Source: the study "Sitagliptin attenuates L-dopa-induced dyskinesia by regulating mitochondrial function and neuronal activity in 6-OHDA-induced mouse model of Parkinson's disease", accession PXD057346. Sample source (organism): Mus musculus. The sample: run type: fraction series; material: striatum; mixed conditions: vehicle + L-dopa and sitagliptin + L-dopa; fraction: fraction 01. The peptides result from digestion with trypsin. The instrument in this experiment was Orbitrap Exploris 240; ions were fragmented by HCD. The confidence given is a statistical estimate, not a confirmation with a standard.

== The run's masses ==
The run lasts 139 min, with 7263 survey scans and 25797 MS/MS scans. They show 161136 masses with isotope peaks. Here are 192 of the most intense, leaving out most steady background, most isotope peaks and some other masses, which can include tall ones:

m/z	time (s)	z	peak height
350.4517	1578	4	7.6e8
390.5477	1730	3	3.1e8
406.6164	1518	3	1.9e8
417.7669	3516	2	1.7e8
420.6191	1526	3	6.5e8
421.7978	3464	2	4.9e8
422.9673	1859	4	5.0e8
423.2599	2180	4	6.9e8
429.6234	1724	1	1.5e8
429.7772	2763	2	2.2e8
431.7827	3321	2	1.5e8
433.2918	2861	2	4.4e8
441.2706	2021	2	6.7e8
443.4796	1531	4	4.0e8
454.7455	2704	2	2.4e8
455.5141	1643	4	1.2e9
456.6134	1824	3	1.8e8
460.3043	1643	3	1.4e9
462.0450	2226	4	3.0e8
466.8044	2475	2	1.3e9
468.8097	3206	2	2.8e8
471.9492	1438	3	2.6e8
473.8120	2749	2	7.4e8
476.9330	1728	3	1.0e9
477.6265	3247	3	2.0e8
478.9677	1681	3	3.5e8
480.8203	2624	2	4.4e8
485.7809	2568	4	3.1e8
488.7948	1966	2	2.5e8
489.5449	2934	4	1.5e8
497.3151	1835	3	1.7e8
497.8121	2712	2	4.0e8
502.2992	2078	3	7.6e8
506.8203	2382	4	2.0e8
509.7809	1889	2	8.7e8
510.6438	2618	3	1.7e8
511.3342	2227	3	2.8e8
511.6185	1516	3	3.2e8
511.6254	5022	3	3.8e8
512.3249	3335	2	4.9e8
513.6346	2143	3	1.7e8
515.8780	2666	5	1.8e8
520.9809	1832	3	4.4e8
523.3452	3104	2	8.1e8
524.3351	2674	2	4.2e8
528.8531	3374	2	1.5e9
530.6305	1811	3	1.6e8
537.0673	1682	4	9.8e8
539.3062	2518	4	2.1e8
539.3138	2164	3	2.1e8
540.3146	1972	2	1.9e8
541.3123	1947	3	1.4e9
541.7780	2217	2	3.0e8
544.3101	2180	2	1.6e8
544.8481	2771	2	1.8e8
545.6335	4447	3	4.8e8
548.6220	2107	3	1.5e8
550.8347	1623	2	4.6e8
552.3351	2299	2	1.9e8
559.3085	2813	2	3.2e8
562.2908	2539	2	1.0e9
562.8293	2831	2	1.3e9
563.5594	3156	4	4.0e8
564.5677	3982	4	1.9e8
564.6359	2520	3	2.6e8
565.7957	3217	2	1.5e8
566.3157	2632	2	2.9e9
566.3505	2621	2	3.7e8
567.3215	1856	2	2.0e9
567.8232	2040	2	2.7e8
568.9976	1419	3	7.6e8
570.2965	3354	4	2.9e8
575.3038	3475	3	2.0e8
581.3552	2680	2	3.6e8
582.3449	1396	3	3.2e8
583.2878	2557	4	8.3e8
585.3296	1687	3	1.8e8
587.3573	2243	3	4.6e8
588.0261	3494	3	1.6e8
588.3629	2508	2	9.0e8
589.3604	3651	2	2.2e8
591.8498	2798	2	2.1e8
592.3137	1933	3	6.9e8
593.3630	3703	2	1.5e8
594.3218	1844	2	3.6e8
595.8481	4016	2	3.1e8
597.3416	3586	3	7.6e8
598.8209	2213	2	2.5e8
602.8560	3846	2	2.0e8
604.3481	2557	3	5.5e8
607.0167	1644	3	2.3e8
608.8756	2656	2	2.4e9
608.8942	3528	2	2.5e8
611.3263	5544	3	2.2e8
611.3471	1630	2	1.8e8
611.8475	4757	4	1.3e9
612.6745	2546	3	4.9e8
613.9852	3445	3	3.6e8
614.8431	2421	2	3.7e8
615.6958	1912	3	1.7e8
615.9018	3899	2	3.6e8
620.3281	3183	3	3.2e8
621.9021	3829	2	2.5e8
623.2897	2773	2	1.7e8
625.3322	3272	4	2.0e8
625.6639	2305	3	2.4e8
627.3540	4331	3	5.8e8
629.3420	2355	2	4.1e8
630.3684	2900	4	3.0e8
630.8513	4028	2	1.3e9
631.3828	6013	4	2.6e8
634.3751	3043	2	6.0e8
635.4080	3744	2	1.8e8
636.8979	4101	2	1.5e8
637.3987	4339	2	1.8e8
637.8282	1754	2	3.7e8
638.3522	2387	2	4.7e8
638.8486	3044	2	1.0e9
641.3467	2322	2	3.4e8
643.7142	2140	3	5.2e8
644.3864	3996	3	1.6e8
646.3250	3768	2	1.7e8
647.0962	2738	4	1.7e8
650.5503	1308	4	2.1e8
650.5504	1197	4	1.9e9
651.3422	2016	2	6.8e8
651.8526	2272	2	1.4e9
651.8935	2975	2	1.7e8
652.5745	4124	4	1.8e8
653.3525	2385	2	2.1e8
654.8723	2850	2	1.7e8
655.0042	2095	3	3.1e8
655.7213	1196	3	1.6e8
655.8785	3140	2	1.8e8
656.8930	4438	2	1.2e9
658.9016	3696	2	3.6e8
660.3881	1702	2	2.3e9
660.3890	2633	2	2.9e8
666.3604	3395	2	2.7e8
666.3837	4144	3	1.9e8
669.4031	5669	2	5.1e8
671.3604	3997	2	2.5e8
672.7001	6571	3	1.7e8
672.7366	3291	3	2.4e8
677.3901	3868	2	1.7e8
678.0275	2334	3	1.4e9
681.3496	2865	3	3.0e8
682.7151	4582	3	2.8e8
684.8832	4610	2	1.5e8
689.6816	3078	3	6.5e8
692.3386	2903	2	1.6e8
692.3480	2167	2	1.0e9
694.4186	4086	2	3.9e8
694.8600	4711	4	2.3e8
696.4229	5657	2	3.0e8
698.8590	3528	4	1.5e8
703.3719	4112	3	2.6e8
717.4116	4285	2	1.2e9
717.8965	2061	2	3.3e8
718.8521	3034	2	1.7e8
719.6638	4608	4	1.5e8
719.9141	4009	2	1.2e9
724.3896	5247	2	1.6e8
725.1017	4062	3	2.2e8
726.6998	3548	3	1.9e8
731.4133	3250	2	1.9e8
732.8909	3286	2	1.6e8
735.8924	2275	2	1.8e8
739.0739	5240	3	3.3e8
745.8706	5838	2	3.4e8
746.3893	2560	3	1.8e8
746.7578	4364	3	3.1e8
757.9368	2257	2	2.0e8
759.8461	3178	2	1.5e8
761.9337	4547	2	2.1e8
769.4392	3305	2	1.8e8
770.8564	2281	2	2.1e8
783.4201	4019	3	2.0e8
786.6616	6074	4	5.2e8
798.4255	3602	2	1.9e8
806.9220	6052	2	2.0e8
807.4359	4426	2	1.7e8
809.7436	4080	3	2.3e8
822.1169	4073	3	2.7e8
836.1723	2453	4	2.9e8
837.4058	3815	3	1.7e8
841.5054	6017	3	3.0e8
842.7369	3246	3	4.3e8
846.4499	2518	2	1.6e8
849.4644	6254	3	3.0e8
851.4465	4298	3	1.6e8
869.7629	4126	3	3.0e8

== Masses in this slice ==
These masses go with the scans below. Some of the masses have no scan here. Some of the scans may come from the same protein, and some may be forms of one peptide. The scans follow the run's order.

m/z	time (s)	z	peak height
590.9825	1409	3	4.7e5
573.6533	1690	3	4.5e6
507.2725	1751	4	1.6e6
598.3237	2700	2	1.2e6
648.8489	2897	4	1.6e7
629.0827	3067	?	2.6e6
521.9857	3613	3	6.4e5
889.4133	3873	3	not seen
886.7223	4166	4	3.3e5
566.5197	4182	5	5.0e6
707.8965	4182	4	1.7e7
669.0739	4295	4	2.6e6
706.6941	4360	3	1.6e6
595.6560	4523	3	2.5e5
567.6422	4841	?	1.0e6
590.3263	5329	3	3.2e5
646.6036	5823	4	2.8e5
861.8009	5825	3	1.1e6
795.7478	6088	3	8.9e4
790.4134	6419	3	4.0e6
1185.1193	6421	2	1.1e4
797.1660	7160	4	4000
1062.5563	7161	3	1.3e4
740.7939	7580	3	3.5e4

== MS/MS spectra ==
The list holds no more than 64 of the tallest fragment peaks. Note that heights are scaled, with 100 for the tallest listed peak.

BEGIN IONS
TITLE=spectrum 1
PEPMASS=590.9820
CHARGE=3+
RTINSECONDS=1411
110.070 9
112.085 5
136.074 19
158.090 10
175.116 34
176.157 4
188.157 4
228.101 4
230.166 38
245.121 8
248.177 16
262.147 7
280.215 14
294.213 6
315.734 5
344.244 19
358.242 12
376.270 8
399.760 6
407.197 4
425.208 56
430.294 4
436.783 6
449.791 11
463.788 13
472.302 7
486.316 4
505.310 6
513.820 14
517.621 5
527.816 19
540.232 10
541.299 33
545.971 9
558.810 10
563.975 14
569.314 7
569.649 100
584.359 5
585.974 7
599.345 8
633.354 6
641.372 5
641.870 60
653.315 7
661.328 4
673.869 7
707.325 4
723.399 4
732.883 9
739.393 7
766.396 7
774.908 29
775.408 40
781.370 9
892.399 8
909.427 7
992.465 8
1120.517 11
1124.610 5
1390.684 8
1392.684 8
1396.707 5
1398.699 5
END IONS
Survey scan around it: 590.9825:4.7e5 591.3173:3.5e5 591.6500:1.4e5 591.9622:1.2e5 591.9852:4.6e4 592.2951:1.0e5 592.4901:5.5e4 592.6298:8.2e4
Peak annotations: 112.085 = imm(R-NH3), 136.074 = imm(Y), 158.090 = y1-NH3, 175.116 = y1, 230.166 = intact tag, 245.121 = y2-NH3, 262.147 = y2, 294.213 = b1 2+, 358.242 = b2 2+, 407.197 = y3-H2O, 425.208 = y3, 540.232 = y4, 569.649 = p-CH4SO 3+, 653.315 = y5, 673.869 = b7 2+, 781.370 = y6, 892.399 = y7-NH3, 909.427 = y7, 992.465 = y8-CH4SO, 1120.517 = y9-CH4SO
First choice: [+229.1629]-K[+229.1629]QM[+15.9949]QQIDYSR [near certain]

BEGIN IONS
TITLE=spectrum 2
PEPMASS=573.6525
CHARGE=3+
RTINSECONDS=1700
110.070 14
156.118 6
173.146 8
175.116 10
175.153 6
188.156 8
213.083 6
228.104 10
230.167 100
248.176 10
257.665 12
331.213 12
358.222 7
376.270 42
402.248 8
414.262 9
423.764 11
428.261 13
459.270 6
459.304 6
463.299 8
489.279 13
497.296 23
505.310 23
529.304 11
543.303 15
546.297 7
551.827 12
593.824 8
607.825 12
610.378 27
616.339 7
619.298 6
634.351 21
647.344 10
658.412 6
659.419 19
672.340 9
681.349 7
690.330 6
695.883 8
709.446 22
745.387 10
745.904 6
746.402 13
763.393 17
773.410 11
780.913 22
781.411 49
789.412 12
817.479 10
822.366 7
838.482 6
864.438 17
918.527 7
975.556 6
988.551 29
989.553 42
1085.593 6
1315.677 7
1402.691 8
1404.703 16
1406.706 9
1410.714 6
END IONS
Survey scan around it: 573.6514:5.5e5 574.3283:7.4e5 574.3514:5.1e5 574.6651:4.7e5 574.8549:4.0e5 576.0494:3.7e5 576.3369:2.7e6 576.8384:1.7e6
Peak annotations: 230.167 = intact tag, 257.665 = b2 2+, 358.222 = b1, 376.270 = y1, 428.261 = b5 2+, 497.296 = b2-NH3, 505.310 = y2, 543.303 = b7 2+, 607.825 = b8 2+, 610.378 = b3-NH3, 616.339 = y3-H2O, 634.351 = y3, 672.340 = b9 2+, 709.446 = b4-NH3, 745.387 = y4-H2O, 763.393 = y4, 838.482 = b5-NH3, 864.438 = y5, 1085.593 = b7
First choice: [+229.1629]-QRLVETEEEK[+229.1629] [near certain]

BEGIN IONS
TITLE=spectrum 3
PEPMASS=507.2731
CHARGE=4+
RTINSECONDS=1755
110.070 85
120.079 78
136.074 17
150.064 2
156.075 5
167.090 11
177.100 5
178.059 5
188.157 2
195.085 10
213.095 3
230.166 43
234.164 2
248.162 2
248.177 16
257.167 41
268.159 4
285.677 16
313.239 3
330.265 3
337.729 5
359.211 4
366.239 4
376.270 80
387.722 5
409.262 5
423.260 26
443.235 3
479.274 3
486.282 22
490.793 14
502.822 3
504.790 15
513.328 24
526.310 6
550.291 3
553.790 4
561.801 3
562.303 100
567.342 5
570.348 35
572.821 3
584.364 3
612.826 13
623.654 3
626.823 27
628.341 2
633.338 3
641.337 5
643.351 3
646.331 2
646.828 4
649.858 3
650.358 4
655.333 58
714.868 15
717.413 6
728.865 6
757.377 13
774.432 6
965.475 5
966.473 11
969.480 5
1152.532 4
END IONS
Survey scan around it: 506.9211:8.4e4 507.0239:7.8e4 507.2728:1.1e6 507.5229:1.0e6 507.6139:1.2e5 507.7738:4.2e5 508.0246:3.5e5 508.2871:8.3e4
Peak annotations: 110.070 = imm(H), 120.079 = imm(F), 136.074 = imm(Y), 167.090 = GH-CO internal, 195.085 = GH internal, 230.166 = intact tag, 257.167 = y2 2+, 285.677 = y3 2+, 337.729 = b2 2+, 359.211 = y4 2+, 366.239 = b3 2+, 376.270 = y1, 387.722 = y5 2+, 423.260 = b4 2+, 443.235 = y6-H2O 2+, 504.790 = b5 2+, 513.328 = y2, 553.790 = b6-NH3 2+, 562.303 = b6 2+, 570.348 = y3, 626.823 = b7 2+, 646.331 = b8-H2O 2+, 646.828 = b8-H2O 2+ iso1, 655.333 = b8 2+, 717.413 = y4, 728.865 = b9 2+, 757.377 = b10 2+, 774.432 = y5
First choice: [+229.1629]-SK[+229.1629]GNYDEGFGHK[+229.1629] [near certain]

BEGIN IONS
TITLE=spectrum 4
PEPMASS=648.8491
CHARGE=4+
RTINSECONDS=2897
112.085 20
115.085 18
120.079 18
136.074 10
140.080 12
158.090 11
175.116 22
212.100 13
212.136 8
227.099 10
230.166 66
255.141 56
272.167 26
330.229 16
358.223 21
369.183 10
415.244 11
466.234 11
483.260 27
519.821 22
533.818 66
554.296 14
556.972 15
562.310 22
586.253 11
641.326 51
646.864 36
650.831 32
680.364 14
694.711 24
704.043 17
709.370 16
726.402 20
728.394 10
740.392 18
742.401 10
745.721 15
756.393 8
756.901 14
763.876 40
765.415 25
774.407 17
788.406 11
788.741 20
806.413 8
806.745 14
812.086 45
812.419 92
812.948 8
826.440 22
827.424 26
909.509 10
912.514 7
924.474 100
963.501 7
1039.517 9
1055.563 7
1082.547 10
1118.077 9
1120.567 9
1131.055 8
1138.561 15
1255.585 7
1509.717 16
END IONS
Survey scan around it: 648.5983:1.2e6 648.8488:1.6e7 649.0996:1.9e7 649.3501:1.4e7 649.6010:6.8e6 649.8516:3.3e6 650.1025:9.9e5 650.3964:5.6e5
Peak annotations: 112.085 = imm(R-NH3), 120.079 = imm(F), 136.074 = imm(Y), 158.090 = y1-NH3, 175.116 = y1, 212.100 = PN internal, 227.099 = PE internal, 230.166 = intact tag, 255.141 = y2-NH3, 272.167 = y2, 330.229 = a1, 358.223 = b1, 369.183 = y3-NH3, 415.244 = b2, 466.234 = y4-NH3, 483.260 = y4, 533.818 = b5 2+, 554.296 = y5, 556.972 = b10 3+, 562.310 = b3, 641.326 = y6, 646.864 = b7 2+, 650.831 = y12 2+, 680.364 = b14 3+, 704.043 = b15 3+, 709.370 = b4, 728.394 = b8 2+, 740.392 = y7, 745.721 = y18 3+, 756.901 = b9 2+, 763.876 = y14 2+, 774.407 = b17 3+, 826.440 = b10-NH3 2+, 827.424 = y8, 924.474 = y9, 1055.563 = b15 2+, 1118.077 = y18 2+, 1120.567 = y11-NH3, 1509.717 = y14-NH3
First choice: [+229.1629]-QGFFK[+229.1629]PEYGRPSVSAPNPR [near certain]

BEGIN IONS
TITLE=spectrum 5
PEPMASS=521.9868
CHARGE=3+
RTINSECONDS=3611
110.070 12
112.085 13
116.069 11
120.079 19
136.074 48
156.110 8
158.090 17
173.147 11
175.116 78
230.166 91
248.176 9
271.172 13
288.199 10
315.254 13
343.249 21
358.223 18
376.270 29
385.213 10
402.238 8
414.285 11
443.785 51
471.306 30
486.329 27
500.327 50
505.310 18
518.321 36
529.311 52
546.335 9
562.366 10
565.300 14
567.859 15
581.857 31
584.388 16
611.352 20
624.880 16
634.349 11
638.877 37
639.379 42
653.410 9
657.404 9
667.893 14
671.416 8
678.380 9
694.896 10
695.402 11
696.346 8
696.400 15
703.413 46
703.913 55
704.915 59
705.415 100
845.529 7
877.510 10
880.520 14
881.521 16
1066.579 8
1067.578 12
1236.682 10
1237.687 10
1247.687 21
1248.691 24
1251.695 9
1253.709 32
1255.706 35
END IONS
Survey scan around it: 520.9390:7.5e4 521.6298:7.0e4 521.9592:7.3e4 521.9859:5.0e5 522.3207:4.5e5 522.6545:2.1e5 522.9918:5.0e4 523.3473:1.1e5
Peak annotations: 112.085 = imm(R-NH3), 136.074 = imm(Y), 158.090 = y1-NH3, 175.116 = y1, 230.166 = intact tag, 271.172 = y2-NH3, 288.199 = y2, 315.254 = a1, 343.249 = b1, 385.213 = y3-NH3, 402.238 = y3, 414.285 = b2, 443.785 = b4 2+, 500.327 = b5 2+, 518.321 = y6 2+, 529.311 = b3, 565.300 = y4, 581.857 = b6 2+, 611.352 = y8 2+, 638.877 = b7 2+, 639.379 = b7 2+ iso1, 657.404 = ADK[+229.1629]L internal, 678.380 = y5
First choice: [+229.1629]-LADK[+229.1629]LYNLR [near certain]

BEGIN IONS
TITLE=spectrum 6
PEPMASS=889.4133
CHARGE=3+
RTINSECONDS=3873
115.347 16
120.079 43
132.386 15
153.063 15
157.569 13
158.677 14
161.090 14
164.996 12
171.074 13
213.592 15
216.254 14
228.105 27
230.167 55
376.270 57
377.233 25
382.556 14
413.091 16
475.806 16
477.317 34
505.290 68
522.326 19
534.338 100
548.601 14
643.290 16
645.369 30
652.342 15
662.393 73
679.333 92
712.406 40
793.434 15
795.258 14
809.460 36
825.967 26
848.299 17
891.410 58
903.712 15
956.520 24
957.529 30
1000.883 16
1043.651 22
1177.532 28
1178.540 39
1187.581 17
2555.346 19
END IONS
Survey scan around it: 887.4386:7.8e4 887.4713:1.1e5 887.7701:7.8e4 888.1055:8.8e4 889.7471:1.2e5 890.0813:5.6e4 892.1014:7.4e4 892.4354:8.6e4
Peak annotations: -
First choice: not identified

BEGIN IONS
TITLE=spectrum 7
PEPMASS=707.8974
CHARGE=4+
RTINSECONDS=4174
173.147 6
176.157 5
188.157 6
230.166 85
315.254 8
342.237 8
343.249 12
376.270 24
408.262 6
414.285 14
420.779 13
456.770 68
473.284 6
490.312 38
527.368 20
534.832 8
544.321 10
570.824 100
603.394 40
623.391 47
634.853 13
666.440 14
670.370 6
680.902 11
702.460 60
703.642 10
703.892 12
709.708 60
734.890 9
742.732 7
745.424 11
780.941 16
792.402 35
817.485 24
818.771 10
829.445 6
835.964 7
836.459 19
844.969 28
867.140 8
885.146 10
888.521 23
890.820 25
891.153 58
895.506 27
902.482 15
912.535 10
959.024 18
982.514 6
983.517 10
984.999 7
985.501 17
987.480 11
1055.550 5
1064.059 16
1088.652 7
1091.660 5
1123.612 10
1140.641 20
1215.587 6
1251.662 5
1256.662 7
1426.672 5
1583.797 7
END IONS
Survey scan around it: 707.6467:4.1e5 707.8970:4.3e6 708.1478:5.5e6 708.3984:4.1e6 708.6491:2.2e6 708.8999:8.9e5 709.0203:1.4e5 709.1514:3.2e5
Peak annotations: 230.166 = intact tag, 315.254 = a1, 342.237 = b4 2+, 343.249 = b1, 376.270 = y1, 414.285 = b2, 456.770 = b6 2+, 473.284 = y2-NH3, 490.312 = y2, 527.368 = b3, 544.321 = DK[+229.1629]A internal, 570.824 = b8 2+, 603.394 = y3, 623.391 = y7 2+, 634.853 = b9 2+, 666.440 = b4-NH3, 670.370 = b10 2+, 680.902 = y8 2+, 702.460 = y4, 703.642 = p-NH3 4+, 703.892 = p-NH3 4+ iso1, 709.708 = b15 3+, 734.890 = b11 2+, 742.732 = b16 3+, 745.424 = y9 2+, 780.941 = y10 2+, 792.402 = b12 2+, 817.485 = y5, 829.445 = y18 3+, 835.964 = y11-H2O 2+, 836.459 = y11-NH3 2+, 844.969 = y11 2+, 888.521 = y6, 895.506 = b6-NH3, 902.482 = y12 2+, 912.535 = b6, 959.024 = y13 2+, 1055.550 = b15-NH3 2+, 1064.059 = b15 2+, 1123.612 = b8-NH3, 1140.641 = b8, 1251.662 = b9-NH3, 1583.797 = b12
First choice: [+229.1629]-IALRNDLDQAEDK[+229.1629]ADVLNK[+229.1629] [near certain]

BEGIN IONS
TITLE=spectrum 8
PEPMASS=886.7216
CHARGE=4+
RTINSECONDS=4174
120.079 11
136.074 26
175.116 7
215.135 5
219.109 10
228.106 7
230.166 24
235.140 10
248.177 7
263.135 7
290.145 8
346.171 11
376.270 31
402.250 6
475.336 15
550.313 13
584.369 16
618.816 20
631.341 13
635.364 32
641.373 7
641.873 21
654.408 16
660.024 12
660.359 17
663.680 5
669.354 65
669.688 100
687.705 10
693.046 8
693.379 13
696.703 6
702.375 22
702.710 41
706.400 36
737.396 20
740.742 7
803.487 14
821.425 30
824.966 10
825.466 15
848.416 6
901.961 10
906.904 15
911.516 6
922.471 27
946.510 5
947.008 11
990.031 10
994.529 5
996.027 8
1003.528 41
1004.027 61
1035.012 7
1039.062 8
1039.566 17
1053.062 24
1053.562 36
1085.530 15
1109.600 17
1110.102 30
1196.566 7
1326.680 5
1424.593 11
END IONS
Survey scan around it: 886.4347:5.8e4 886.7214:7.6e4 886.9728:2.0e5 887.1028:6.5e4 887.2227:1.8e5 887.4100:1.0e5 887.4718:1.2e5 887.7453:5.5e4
Peak annotations: 120.079 = imm(F), 136.074 = imm(Y), 230.166 = intact tag, 376.270 = y1, 402.250 = b3 2+, 475.336 = y2, 550.313 = b8 3+, 631.341 = b10 3+, 635.364 = y3, 654.408 = b5 2+, 669.354 = b11 3+, 669.688 = b11 3+ iso1, 702.375 = b12 3+, 702.710 = b12 3+ iso1, 706.400 = y4, 803.487 = b3, 821.425 = y5, 824.966 = b8 2+, 825.466 = b8 2+ iso1, 922.471 = y6, 946.510 = b10 2+, 994.529 = b11-H2O 2+, 1003.528 = b11 2+, 1004.027 = b11 2+ iso1, 1053.062 = b12 2+, 1053.562 = b12 2+ iso1, 1085.530 = y7, 1109.600 = b13 2+, 1110.102 = b13 2+ iso1, 1196.566 = y8-NH3, 1326.680 = y9
First choice: [+229.1629]-K[+229.1629]TDFK[+229.1629]PEDENNVLIQYTN[+0.9840]AC[+57.0215]VK[+229.1629] [near certain]

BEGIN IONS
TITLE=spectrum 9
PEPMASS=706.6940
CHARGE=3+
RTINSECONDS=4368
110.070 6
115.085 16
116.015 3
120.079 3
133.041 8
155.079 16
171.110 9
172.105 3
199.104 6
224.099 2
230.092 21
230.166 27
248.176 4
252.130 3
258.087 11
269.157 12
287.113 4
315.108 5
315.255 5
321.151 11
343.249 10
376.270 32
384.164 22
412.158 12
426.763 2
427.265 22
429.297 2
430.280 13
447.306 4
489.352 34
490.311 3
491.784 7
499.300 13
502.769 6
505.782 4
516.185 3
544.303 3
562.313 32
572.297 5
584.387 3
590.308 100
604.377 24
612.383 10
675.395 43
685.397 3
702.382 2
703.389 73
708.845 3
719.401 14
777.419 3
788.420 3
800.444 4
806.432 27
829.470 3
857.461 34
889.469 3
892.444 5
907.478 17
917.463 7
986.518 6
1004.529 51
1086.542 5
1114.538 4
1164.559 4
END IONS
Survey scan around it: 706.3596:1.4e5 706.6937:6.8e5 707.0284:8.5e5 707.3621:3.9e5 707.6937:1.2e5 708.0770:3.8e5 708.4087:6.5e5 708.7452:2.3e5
Peak annotations: 133.041 = imm(C(cam)), 155.079 = PG internal, 171.110 = PT-CO internal, 199.104 = PT internal, 230.092 = PC[+57.0215]-CO internal, 230.166 = intact tag, 252.130 = PGP internal, 258.087 = PC[+57.0215] internal, 315.108 = GPC[+57.0215] internal, 315.255 = a1, 343.249 = b1, 376.270 = y1, 412.158 = PGPC[+57.0215] internal, 430.280 = b2, 489.352 = y2, 502.769 = y7 2+, 516.185 = PTSDD internal, 562.313 = a3, 572.297 = b3-H2O, 590.308 = b3, 604.377 = y3, 675.395 = a4, 702.382 = y4-NH3, 703.389 = b4, 719.401 = y4, 788.420 = y5-H2O, 800.444 = b5, 806.432 = y5, 829.470 = a6, 857.461 = b6, 889.469 = y6-H2O, 907.478 = y6, 986.518 = y7-H2O, 1004.529 = y7, 1086.542 = a8, 1114.538 = b8, 1164.559 = y8
First choice: [+229.1629]-LSC[+57.0215]IPGPC[+57.0215]PTSDDLK[+229.1629] [near certain]

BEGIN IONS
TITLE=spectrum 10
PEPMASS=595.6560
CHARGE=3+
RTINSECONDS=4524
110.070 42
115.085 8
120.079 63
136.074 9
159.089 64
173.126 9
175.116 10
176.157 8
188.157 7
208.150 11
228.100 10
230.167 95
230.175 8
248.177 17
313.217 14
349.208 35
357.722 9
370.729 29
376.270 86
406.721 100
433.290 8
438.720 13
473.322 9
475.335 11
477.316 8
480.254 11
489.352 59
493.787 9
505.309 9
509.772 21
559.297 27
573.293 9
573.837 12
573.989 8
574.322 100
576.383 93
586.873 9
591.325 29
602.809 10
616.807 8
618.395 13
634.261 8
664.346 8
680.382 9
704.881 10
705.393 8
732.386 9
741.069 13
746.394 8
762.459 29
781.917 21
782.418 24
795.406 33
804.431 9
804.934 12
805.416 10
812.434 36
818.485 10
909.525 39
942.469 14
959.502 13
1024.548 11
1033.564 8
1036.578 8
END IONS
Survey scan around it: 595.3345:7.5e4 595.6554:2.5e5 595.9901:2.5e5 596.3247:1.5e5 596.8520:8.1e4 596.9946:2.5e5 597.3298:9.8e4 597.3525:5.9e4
Peak annotations: 120.079 = imm(F), 159.089 = imm(W), 230.167 = intact tag, 349.208 = a1, 376.270 = y1, 438.720 = b5 2+, 489.352 = y2, 505.309 = a2, 574.322 = p-CH4SO 3+, 576.383 = y3, 704.881 = y9 2+, 762.459 = y4, 812.434 = b5-CH4SO, 909.525 = y5, 959.502 = b6-CH4SO, 1024.548 = y6
First choice: [+229.1629]-M[+15.9949]RLDDFWSLK[+229.1629] [near certain]

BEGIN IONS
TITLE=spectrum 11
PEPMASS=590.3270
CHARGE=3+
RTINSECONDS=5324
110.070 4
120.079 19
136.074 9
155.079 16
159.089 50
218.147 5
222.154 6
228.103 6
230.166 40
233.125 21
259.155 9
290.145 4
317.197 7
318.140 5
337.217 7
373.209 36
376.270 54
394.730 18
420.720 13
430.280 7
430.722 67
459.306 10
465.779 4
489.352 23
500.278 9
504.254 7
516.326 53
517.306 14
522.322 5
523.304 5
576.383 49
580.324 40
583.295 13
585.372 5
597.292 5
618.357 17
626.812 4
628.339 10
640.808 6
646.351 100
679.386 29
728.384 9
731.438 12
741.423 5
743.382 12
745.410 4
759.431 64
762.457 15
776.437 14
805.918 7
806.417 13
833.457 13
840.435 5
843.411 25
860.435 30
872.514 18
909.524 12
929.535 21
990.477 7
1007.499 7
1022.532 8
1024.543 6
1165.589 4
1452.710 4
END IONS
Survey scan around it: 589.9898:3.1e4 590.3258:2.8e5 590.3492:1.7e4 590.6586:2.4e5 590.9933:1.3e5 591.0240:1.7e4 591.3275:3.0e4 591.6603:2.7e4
Compared with scan 10, this peptide measures about 15.99 Da lighter. Recurring here: scan 10's y1, y2, y3, y4, y5 and y6. Shifted by that mass, divided by the ion's charge: scan 10's b5 2+ to 430.722.
Peak annotations: 120.079 = imm(F), 159.089 = imm(W), 230.166 = intact tag, 259.155 = b2 2+, 373.209 = b4 2+, 376.270 = y1, 430.722 = b5 2+, 489.352 = y2, 500.278 = b2-NH3, 504.254 = b6 2+, 517.306 = b2, 576.383 = y3, 597.292 = b7 2+, 640.808 = b8 2+, 728.384 = b4-NH3, 745.410 = b4, 762.457 = y4, 843.411 = b5-NH3, 860.435 = b5, 909.524 = y5, 990.477 = b6-NH3, 1007.499 = b6, 1024.543 = y6
First choice: [+229.1629]-MRLDDFWSLK[+229.1629] [near certain]

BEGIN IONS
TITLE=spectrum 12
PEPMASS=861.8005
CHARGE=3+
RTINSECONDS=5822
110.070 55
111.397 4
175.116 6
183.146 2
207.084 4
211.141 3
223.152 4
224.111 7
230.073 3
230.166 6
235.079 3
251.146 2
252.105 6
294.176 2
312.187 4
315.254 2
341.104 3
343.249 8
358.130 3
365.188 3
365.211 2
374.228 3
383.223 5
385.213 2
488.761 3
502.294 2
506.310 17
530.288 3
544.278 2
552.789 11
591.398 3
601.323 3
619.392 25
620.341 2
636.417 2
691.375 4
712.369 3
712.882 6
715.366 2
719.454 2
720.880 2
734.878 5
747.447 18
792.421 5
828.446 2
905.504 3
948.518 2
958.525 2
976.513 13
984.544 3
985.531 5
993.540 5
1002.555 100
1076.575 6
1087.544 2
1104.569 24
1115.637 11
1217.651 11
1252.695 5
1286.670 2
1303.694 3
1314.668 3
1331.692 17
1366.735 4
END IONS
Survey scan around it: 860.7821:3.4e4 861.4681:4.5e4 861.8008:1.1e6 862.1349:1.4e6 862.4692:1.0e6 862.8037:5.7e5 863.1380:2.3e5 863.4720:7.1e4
Peak annotations: 110.070 = imm(H), 175.116 = y1, 183.146 = IP-CO internal, 211.141 = IP internal, 223.152 = HI-CO internal, 224.111 = NH-CO internal, 230.073 = DN internal, 230.166 = intact tag, 251.146 = HI internal, 252.105 = NH internal, 294.176 = PLT-H2O internal, 312.187 = PLT internal, 315.254 = a1, 343.249 = b1, 358.130 = QDN internal, 365.188 = INH internal, 383.223 = PLTA internal, 385.213 = y3-NH3, 506.310 = b2, 530.288 = PLTAF internal, 591.398 = a3, 601.323 = PLTAFA internal, 619.392 = b3, 620.341 = y5, 691.375 = y6, 719.454 = a4, 734.878 = b10 2+, 747.447 = b4, 792.421 = y7, 905.504 = y8, 948.518 = a6, 976.513 = b6, 984.544 = y9-H2O, 985.531 = y9-NH3, 1002.555 = y9, 1076.575 = a7, 1087.544 = b7-NH3, 1104.569 = b7, 1115.637 = y10, 1217.651 = b8, 1252.695 = y11, 1303.694 = a9, 1314.668 = b9-NH3, 1331.692 = b9, 1366.735 = y12
First choice: [+229.1629]-LYLQDNQINHIPLTAFANLR [near certain]

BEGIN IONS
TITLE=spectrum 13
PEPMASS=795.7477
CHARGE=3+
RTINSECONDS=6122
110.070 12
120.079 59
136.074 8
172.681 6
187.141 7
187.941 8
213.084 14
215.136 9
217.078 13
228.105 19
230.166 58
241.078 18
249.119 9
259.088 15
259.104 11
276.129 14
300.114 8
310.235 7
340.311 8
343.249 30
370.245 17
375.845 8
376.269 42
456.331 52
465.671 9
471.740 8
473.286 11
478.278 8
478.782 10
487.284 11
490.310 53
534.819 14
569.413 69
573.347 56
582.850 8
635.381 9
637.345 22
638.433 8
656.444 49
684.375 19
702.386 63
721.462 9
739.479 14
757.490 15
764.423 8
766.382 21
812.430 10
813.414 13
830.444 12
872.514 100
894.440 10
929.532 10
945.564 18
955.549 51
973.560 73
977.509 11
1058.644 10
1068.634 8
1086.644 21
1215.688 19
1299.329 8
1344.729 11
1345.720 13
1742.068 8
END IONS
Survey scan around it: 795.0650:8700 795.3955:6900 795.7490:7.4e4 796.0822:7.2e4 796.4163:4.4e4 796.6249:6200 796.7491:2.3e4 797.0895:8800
Peak annotations: 120.079 = imm(F), 187.141 = TL-CO internal, 215.136 = TL internal, 217.078 = TD internal, 230.166 = intact tag, 241.078 = EE-H2O internal, 259.088 = EE internal, 276.129 = FQ internal, 343.249 = b1, 376.269 = y1, 456.331 = b2, 473.286 = y2-NH3, 490.310 = y2, 569.413 = b3, 573.347 = y3-CH4SO, 637.345 = y3, 638.433 = b4-H2O, 656.444 = b4, 702.386 = y4-CH4SO, 739.479 = b5-H2O, 757.490 = b5, 766.382 = y4, 830.444 = y5-CH4SO, 872.514 = b6, 894.440 = y5, 945.564 = a7, 955.549 = b7-H2O, 973.560 = b7, 977.509 = y6-CH4SO, 1058.644 = a8, 1068.634 = b8-H2O, 1086.644 = b8, 1215.688 = b9, 1344.729 = b10
First choice: [+229.1629]-LILSTDTLEEFQEM[+15.9949]NK[+229.1629] [near certain]

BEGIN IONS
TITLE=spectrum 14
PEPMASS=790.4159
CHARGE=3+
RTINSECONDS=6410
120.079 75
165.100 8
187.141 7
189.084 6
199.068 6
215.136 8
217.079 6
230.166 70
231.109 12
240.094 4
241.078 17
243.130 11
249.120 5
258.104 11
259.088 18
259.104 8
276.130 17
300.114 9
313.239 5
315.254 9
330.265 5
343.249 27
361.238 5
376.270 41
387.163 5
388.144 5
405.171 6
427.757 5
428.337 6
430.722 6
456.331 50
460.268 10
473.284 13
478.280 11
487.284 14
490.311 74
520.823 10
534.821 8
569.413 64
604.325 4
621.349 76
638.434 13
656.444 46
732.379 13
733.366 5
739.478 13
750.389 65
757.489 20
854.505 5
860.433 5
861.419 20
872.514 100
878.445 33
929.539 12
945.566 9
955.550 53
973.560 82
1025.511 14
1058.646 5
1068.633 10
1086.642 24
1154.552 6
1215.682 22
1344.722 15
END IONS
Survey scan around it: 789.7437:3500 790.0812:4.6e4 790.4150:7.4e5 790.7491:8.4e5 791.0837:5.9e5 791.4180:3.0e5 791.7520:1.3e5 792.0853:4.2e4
Compared with scan 13, the neutral mass is about 16.00 Da lighter. Shared peaks include that scan's b5, b6, b7, b8, b9, b10, y1 and y2. Shifted by that mass: scan 13's y3 to 621.349, y4 to 750.389, y5 to 878.445.
Peak annotations: 120.079 = imm(F), 187.141 = TL-CO internal, 189.084 = ST internal, 199.068 = TD-H2O internal, 215.136 = TL internal, 217.079 = TD internal, 230.166 = intact tag, 240.094 = QE-H2O internal, 241.078 = EE-H2O internal, 243.130 = LE internal, 258.104 = QE internal, 259.088 = EE internal, 276.130 = FQ internal, 315.254 = a1, 343.249 = b1, 376.270 = y1, 387.163 = EFQ-H2O internal, 405.171 = EFQ internal, 428.337 = a2, 430.722 = y5-H2O 2+, 456.331 = b2, 473.284 = y2-NH3, 490.311 = y2, 569.413 = b3, 604.325 = y3-NH3, 621.349 = y3, 638.434 = b4-H2O, 656.444 = b4, 732.379 = y4-H2O, 733.366 = y4-NH3, 739.478 = b5-H2O, 750.389 = y4, 757.489 = b5, 854.505 = b6-H2O, 860.433 = y5-H2O, 861.419 = y5-NH3, 872.514 = b6, 878.445 = y5, 945.566 = a7, 955.550 = b7-H2O, 973.560 = b7, 1025.511 = y6, 1058.646 = a8, 1068.633 = b8-H2O, 1086.642 = b8, 1154.552 = y7, 1215.682 = b9, 1344.722 = b10
First choice: [+229.1629]-LILSTDTLEEFQEMNK[+229.1629] [near certain]

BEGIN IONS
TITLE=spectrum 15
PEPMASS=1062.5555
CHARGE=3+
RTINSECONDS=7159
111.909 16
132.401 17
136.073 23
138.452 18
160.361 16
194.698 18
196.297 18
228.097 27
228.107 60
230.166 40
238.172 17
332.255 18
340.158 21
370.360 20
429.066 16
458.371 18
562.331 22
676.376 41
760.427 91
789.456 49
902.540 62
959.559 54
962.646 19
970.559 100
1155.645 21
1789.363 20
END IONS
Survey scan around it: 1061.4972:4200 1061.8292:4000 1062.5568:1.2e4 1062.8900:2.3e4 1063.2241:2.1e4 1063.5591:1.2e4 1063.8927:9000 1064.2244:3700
Peak annotations: 136.073 = imm(Y), 230.166 = intact tag, 340.158 = PNQ internal, 562.331 = y3, 676.376 = b4, 760.427 = y5, 789.456 = b5, 902.540 = b6, 959.559 = b7, 970.559 = y7
First choice: [+229.1629]-LEGFLLGYGSNVSPNQYFPLPTEGK[+229.1629] [very likely]

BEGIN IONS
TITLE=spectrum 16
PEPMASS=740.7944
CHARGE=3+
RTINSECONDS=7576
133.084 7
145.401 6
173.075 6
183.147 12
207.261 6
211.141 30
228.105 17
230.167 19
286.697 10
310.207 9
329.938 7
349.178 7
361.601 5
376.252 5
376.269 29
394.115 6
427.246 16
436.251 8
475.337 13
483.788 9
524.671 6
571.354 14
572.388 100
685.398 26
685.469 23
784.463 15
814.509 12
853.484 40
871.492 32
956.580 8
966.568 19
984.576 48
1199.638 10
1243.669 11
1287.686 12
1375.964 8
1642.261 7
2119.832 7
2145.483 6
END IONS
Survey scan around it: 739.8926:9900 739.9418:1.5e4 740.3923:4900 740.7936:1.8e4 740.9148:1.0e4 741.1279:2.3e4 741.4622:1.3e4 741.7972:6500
Peak annotations: 183.147 = LP-CO internal, 211.141 = LP internal, 230.167 = intact tag, 286.697 = y3 2+, 310.207 = PLV internal, 376.269 = y1, 475.337 = y2, 571.354 = b3, 572.388 = y3, 685.398 = b4, 685.469 = y4, 784.463 = b5, 814.509 = y5, 853.484 = b6-H2O, 871.492 = b6, 956.580 = a7, 966.568 = b7-H2O, 984.576 = b7
First choice: [+229.1629]-ILDNVSLPLVLELPVK[+229.1629] [near certain]

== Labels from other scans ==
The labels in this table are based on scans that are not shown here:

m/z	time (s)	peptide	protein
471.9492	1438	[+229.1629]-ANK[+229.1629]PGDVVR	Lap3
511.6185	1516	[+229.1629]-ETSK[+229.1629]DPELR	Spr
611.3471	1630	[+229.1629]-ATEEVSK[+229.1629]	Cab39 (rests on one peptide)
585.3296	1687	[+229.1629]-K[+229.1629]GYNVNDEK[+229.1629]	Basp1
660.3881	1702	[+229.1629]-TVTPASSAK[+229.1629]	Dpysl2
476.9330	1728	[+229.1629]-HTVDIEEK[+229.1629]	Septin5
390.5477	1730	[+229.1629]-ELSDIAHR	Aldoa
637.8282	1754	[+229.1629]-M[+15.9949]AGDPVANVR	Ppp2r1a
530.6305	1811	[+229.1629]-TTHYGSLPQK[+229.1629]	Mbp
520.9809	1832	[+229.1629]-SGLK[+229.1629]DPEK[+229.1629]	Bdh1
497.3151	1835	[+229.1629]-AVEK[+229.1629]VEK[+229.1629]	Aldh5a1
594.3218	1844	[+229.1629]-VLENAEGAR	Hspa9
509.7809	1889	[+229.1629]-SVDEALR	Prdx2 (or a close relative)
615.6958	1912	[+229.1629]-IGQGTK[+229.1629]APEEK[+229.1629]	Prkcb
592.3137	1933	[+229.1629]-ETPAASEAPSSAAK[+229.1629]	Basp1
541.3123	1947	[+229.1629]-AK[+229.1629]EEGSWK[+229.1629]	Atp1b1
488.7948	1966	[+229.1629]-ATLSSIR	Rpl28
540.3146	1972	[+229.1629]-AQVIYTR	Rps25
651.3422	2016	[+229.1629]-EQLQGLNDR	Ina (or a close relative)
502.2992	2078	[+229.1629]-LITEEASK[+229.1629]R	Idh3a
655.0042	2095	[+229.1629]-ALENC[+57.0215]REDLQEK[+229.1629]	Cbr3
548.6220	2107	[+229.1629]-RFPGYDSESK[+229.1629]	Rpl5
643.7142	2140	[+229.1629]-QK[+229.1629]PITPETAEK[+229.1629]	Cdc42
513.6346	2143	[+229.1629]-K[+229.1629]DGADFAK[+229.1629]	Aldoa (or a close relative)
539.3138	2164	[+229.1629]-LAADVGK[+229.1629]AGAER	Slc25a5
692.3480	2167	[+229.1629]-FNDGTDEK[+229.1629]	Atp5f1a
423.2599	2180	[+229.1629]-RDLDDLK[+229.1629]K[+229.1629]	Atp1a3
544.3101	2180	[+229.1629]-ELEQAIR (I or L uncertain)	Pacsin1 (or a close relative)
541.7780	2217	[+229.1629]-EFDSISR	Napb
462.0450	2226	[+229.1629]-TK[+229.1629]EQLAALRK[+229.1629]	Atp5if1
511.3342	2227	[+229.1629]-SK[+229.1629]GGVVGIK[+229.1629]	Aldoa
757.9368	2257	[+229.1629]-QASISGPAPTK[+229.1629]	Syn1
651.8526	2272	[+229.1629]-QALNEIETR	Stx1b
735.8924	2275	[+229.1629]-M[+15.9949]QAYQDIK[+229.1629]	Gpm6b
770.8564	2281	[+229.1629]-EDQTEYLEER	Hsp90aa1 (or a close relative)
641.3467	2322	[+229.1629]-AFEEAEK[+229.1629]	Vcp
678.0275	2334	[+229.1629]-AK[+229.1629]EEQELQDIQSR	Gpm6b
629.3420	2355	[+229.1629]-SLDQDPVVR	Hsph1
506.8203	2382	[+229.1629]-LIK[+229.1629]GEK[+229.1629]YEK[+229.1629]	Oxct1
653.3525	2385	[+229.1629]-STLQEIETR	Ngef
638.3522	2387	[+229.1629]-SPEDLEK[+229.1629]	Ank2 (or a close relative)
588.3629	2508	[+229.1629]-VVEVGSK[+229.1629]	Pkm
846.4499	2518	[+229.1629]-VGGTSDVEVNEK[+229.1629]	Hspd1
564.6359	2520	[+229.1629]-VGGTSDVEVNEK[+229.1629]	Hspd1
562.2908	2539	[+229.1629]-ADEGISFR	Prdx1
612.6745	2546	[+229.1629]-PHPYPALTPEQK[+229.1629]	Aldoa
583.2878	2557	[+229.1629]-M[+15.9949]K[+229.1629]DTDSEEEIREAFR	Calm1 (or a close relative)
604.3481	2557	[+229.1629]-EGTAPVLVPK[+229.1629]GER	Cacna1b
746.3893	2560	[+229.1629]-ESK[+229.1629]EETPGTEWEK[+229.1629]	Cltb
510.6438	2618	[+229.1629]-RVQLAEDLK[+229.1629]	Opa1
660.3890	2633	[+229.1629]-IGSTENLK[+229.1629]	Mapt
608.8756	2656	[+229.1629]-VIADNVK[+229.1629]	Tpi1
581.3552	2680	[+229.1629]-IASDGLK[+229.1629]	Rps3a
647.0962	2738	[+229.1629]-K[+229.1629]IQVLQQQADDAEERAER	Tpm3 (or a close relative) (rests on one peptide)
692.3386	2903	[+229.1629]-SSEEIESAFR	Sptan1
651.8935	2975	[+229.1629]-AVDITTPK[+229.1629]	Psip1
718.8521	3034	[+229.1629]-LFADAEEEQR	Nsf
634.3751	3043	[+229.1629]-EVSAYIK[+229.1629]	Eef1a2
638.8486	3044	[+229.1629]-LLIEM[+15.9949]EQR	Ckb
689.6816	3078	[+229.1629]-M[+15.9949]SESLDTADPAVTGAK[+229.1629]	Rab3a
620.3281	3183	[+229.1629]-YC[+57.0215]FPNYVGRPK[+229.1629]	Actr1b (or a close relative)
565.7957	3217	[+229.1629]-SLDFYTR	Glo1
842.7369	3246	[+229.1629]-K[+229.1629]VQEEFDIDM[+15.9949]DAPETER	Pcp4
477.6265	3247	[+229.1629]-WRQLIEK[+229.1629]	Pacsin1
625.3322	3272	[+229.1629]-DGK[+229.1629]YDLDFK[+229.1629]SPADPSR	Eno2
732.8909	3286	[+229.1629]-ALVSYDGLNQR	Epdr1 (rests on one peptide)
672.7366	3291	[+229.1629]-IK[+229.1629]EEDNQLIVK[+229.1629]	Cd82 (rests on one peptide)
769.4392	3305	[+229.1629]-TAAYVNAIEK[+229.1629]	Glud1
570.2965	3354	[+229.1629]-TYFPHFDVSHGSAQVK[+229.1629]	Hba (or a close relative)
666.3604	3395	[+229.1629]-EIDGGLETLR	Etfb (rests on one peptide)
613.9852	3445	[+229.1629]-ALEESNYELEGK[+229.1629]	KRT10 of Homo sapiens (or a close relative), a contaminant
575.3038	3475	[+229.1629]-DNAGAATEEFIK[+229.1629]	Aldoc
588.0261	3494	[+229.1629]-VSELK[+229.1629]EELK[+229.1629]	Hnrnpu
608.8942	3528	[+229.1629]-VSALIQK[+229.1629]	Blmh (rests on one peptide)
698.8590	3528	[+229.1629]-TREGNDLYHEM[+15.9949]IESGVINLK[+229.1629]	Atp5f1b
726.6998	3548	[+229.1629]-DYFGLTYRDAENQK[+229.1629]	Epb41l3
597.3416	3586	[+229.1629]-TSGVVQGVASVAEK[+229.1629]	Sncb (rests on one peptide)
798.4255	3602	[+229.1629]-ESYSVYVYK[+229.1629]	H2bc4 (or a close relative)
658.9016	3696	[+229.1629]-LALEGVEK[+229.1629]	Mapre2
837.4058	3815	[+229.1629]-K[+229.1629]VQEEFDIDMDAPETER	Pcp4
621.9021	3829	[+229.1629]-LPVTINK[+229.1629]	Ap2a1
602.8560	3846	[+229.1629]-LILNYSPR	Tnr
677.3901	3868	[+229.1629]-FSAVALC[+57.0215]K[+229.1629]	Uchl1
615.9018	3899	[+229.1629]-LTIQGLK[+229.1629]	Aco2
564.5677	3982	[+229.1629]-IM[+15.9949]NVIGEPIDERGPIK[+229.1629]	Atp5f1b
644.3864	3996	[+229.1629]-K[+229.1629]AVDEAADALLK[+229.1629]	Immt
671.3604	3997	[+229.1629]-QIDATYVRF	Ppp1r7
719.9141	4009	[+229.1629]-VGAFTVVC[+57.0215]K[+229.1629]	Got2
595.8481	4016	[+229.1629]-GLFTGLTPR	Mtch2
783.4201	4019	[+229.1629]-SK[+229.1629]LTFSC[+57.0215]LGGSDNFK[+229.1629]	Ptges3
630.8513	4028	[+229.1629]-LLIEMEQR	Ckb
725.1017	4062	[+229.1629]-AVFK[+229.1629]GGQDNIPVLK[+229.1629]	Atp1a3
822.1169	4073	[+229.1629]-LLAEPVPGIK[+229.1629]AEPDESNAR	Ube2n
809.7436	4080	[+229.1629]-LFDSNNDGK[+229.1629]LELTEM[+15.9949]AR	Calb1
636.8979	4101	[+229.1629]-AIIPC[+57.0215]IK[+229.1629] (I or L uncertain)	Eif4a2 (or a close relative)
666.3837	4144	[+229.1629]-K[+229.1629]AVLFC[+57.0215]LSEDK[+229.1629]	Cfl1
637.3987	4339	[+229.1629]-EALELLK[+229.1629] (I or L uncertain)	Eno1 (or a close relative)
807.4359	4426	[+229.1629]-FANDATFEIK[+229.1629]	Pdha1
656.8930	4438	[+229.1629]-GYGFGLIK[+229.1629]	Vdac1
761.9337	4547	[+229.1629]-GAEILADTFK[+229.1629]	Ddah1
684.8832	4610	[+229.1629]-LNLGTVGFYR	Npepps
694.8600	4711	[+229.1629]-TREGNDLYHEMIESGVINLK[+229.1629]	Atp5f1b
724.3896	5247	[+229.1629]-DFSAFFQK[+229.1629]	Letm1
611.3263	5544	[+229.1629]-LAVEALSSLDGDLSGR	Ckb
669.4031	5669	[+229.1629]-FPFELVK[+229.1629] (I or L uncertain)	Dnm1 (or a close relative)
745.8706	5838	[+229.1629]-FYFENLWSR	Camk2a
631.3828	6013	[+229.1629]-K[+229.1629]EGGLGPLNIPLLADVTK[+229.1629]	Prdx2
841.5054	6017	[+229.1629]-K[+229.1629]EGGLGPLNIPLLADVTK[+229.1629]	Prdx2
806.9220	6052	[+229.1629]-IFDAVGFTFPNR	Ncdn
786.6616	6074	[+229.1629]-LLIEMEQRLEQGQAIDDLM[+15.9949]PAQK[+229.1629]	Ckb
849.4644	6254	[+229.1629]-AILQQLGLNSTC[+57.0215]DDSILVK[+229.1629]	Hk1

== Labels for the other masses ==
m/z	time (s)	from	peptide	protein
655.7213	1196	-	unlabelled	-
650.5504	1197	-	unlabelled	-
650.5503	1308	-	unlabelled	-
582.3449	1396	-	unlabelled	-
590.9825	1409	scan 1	[+229.1629]-K[+229.1629]QM[+15.9949]QQIDYSR	Bltp1
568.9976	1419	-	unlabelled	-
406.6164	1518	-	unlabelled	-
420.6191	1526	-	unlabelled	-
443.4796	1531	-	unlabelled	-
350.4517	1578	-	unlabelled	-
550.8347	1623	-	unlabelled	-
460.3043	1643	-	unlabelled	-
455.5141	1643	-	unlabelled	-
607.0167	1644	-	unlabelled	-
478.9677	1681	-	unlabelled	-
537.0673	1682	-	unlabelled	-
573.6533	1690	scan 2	[+229.1629]-QRLVETEEEK[+229.1629]	Rabgap1l (or a close relative)
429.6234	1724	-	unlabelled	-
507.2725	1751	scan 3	[+229.1629]-SK[+229.1629]GNYDEGFGHK[+229.1629]	Lima1 (or a close relative)
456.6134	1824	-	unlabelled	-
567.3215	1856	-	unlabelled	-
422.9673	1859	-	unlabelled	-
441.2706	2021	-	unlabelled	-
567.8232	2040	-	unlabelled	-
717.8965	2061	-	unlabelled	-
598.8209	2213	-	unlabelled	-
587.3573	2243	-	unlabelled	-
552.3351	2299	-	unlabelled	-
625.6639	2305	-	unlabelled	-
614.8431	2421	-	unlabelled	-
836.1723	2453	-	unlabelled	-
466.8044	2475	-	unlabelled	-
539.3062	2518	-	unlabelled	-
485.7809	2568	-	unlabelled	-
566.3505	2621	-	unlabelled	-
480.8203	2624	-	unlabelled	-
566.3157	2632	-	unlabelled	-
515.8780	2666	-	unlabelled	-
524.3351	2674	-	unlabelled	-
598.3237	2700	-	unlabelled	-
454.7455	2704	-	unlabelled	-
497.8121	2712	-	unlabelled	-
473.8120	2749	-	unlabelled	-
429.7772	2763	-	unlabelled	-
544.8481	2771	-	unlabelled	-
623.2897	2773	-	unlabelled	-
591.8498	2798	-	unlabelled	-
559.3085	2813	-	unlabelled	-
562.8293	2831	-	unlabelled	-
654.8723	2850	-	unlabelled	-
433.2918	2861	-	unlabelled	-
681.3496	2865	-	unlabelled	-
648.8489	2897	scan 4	[+229.1629]-QGFFK[+229.1629]PEYGRPSVSAPNPR	Vars1
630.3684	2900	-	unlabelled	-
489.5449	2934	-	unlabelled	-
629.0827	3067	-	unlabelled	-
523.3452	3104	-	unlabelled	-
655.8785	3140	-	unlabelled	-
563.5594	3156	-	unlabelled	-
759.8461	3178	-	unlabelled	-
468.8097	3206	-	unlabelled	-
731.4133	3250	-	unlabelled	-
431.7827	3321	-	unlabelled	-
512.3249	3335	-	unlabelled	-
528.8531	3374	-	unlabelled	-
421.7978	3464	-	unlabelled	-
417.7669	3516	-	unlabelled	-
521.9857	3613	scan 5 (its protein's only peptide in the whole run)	[+229.1629]-LADK[+229.1629]LYNLR	Hddc3 (rests on one peptide)
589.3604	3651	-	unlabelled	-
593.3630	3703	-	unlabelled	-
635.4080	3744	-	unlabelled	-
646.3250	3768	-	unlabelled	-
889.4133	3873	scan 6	unlabelled	-
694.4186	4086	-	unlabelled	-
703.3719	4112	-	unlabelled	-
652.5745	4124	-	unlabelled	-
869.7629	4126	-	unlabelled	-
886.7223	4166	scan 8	[+229.1629]-K[+229.1629]TDFK[+229.1629]PEDENNVLIQYTN[+0.9840]AC[+57.0215]VK[+229.1629]	Exoc5
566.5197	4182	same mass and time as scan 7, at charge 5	[+229.1629]-IALRNDLDQAEDK[+229.1629]ADVLNK[+229.1629]	Rabgap1l (or a close relative)
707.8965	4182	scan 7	[+229.1629]-IALRNDLDQAEDK[+229.1629]ADVLNK[+229.1629]	Rabgap1l (or a close relative)
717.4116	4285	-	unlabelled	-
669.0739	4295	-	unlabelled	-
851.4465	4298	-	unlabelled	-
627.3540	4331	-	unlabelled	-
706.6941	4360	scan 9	[+229.1629]-LSC[+57.0215]IPGPC[+57.0215]PTSDDLK[+229.1629]	Bltp1
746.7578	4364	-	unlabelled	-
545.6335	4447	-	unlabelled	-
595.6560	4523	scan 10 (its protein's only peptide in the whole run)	[+229.1629]-M[+15.9949]RLDDFWSLK[+229.1629]	Mkln1 (rests on one peptide)
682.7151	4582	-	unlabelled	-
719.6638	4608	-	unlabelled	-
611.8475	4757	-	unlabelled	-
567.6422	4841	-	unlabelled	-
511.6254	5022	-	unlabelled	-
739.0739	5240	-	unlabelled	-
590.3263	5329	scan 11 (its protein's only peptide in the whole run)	[+229.1629]-MRLDDFWSLK[+229.1629]	Mkln1 (rests on one peptide)
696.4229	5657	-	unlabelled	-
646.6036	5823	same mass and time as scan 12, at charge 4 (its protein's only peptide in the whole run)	[+229.1629]-LYLQDNQINHIPLTAFANLR	Flrt2 (rests on one peptide)
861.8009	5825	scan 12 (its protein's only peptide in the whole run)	[+229.1629]-LYLQDNQINHIPLTAFANLR	Flrt2 (rests on one peptide)
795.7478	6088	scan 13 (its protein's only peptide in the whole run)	[+229.1629]-LILSTDTLEEFQEM[+15.9949]NK[+229.1629]	Uqcc2 (rests on one peptide)
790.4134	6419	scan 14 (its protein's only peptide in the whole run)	[+229.1629]-LILSTDTLEEFQEMNK[+229.1629]	Uqcc2 (rests on one peptide)
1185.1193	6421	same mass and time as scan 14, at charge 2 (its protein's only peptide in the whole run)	[+229.1629]-LILSTDTLEEFQEMNK[+229.1629]	Uqcc2 (rests on one peptide)
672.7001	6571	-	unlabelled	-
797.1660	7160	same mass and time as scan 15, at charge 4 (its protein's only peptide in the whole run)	[+229.1629]-LEGFLLGYGSNVSPNQYFPLPTEGK[+229.1629]	Abi3bp (rests on one peptide)
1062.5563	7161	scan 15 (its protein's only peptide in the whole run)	[+229.1629]-LEGFLLGYGSNVSPNQYFPLPTEGK[+229.1629]	Abi3bp (rests on one peptide)
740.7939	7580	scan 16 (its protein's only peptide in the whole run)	[+229.1629]-ILDNVSLPLVLELPVK[+229.1629]	Usp38 (rests on one peptide)

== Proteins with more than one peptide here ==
- Scans 1 and 9: 2 peptides of Bridge-like lipid transfer protein family member 1 (Bltp1, A2AAE1). These scans cover residues 975-989 and 1421-1430 of its 5005 residues.
- Scans 2 and 7: 2 peptides of Isoform 3 of Rab GTPase-activating protein 1-like (Rabgap1l, A6H6A9-3). These scans cover residues 159-177 and 184-193 of its 370 residues. Each could also come from a close relative.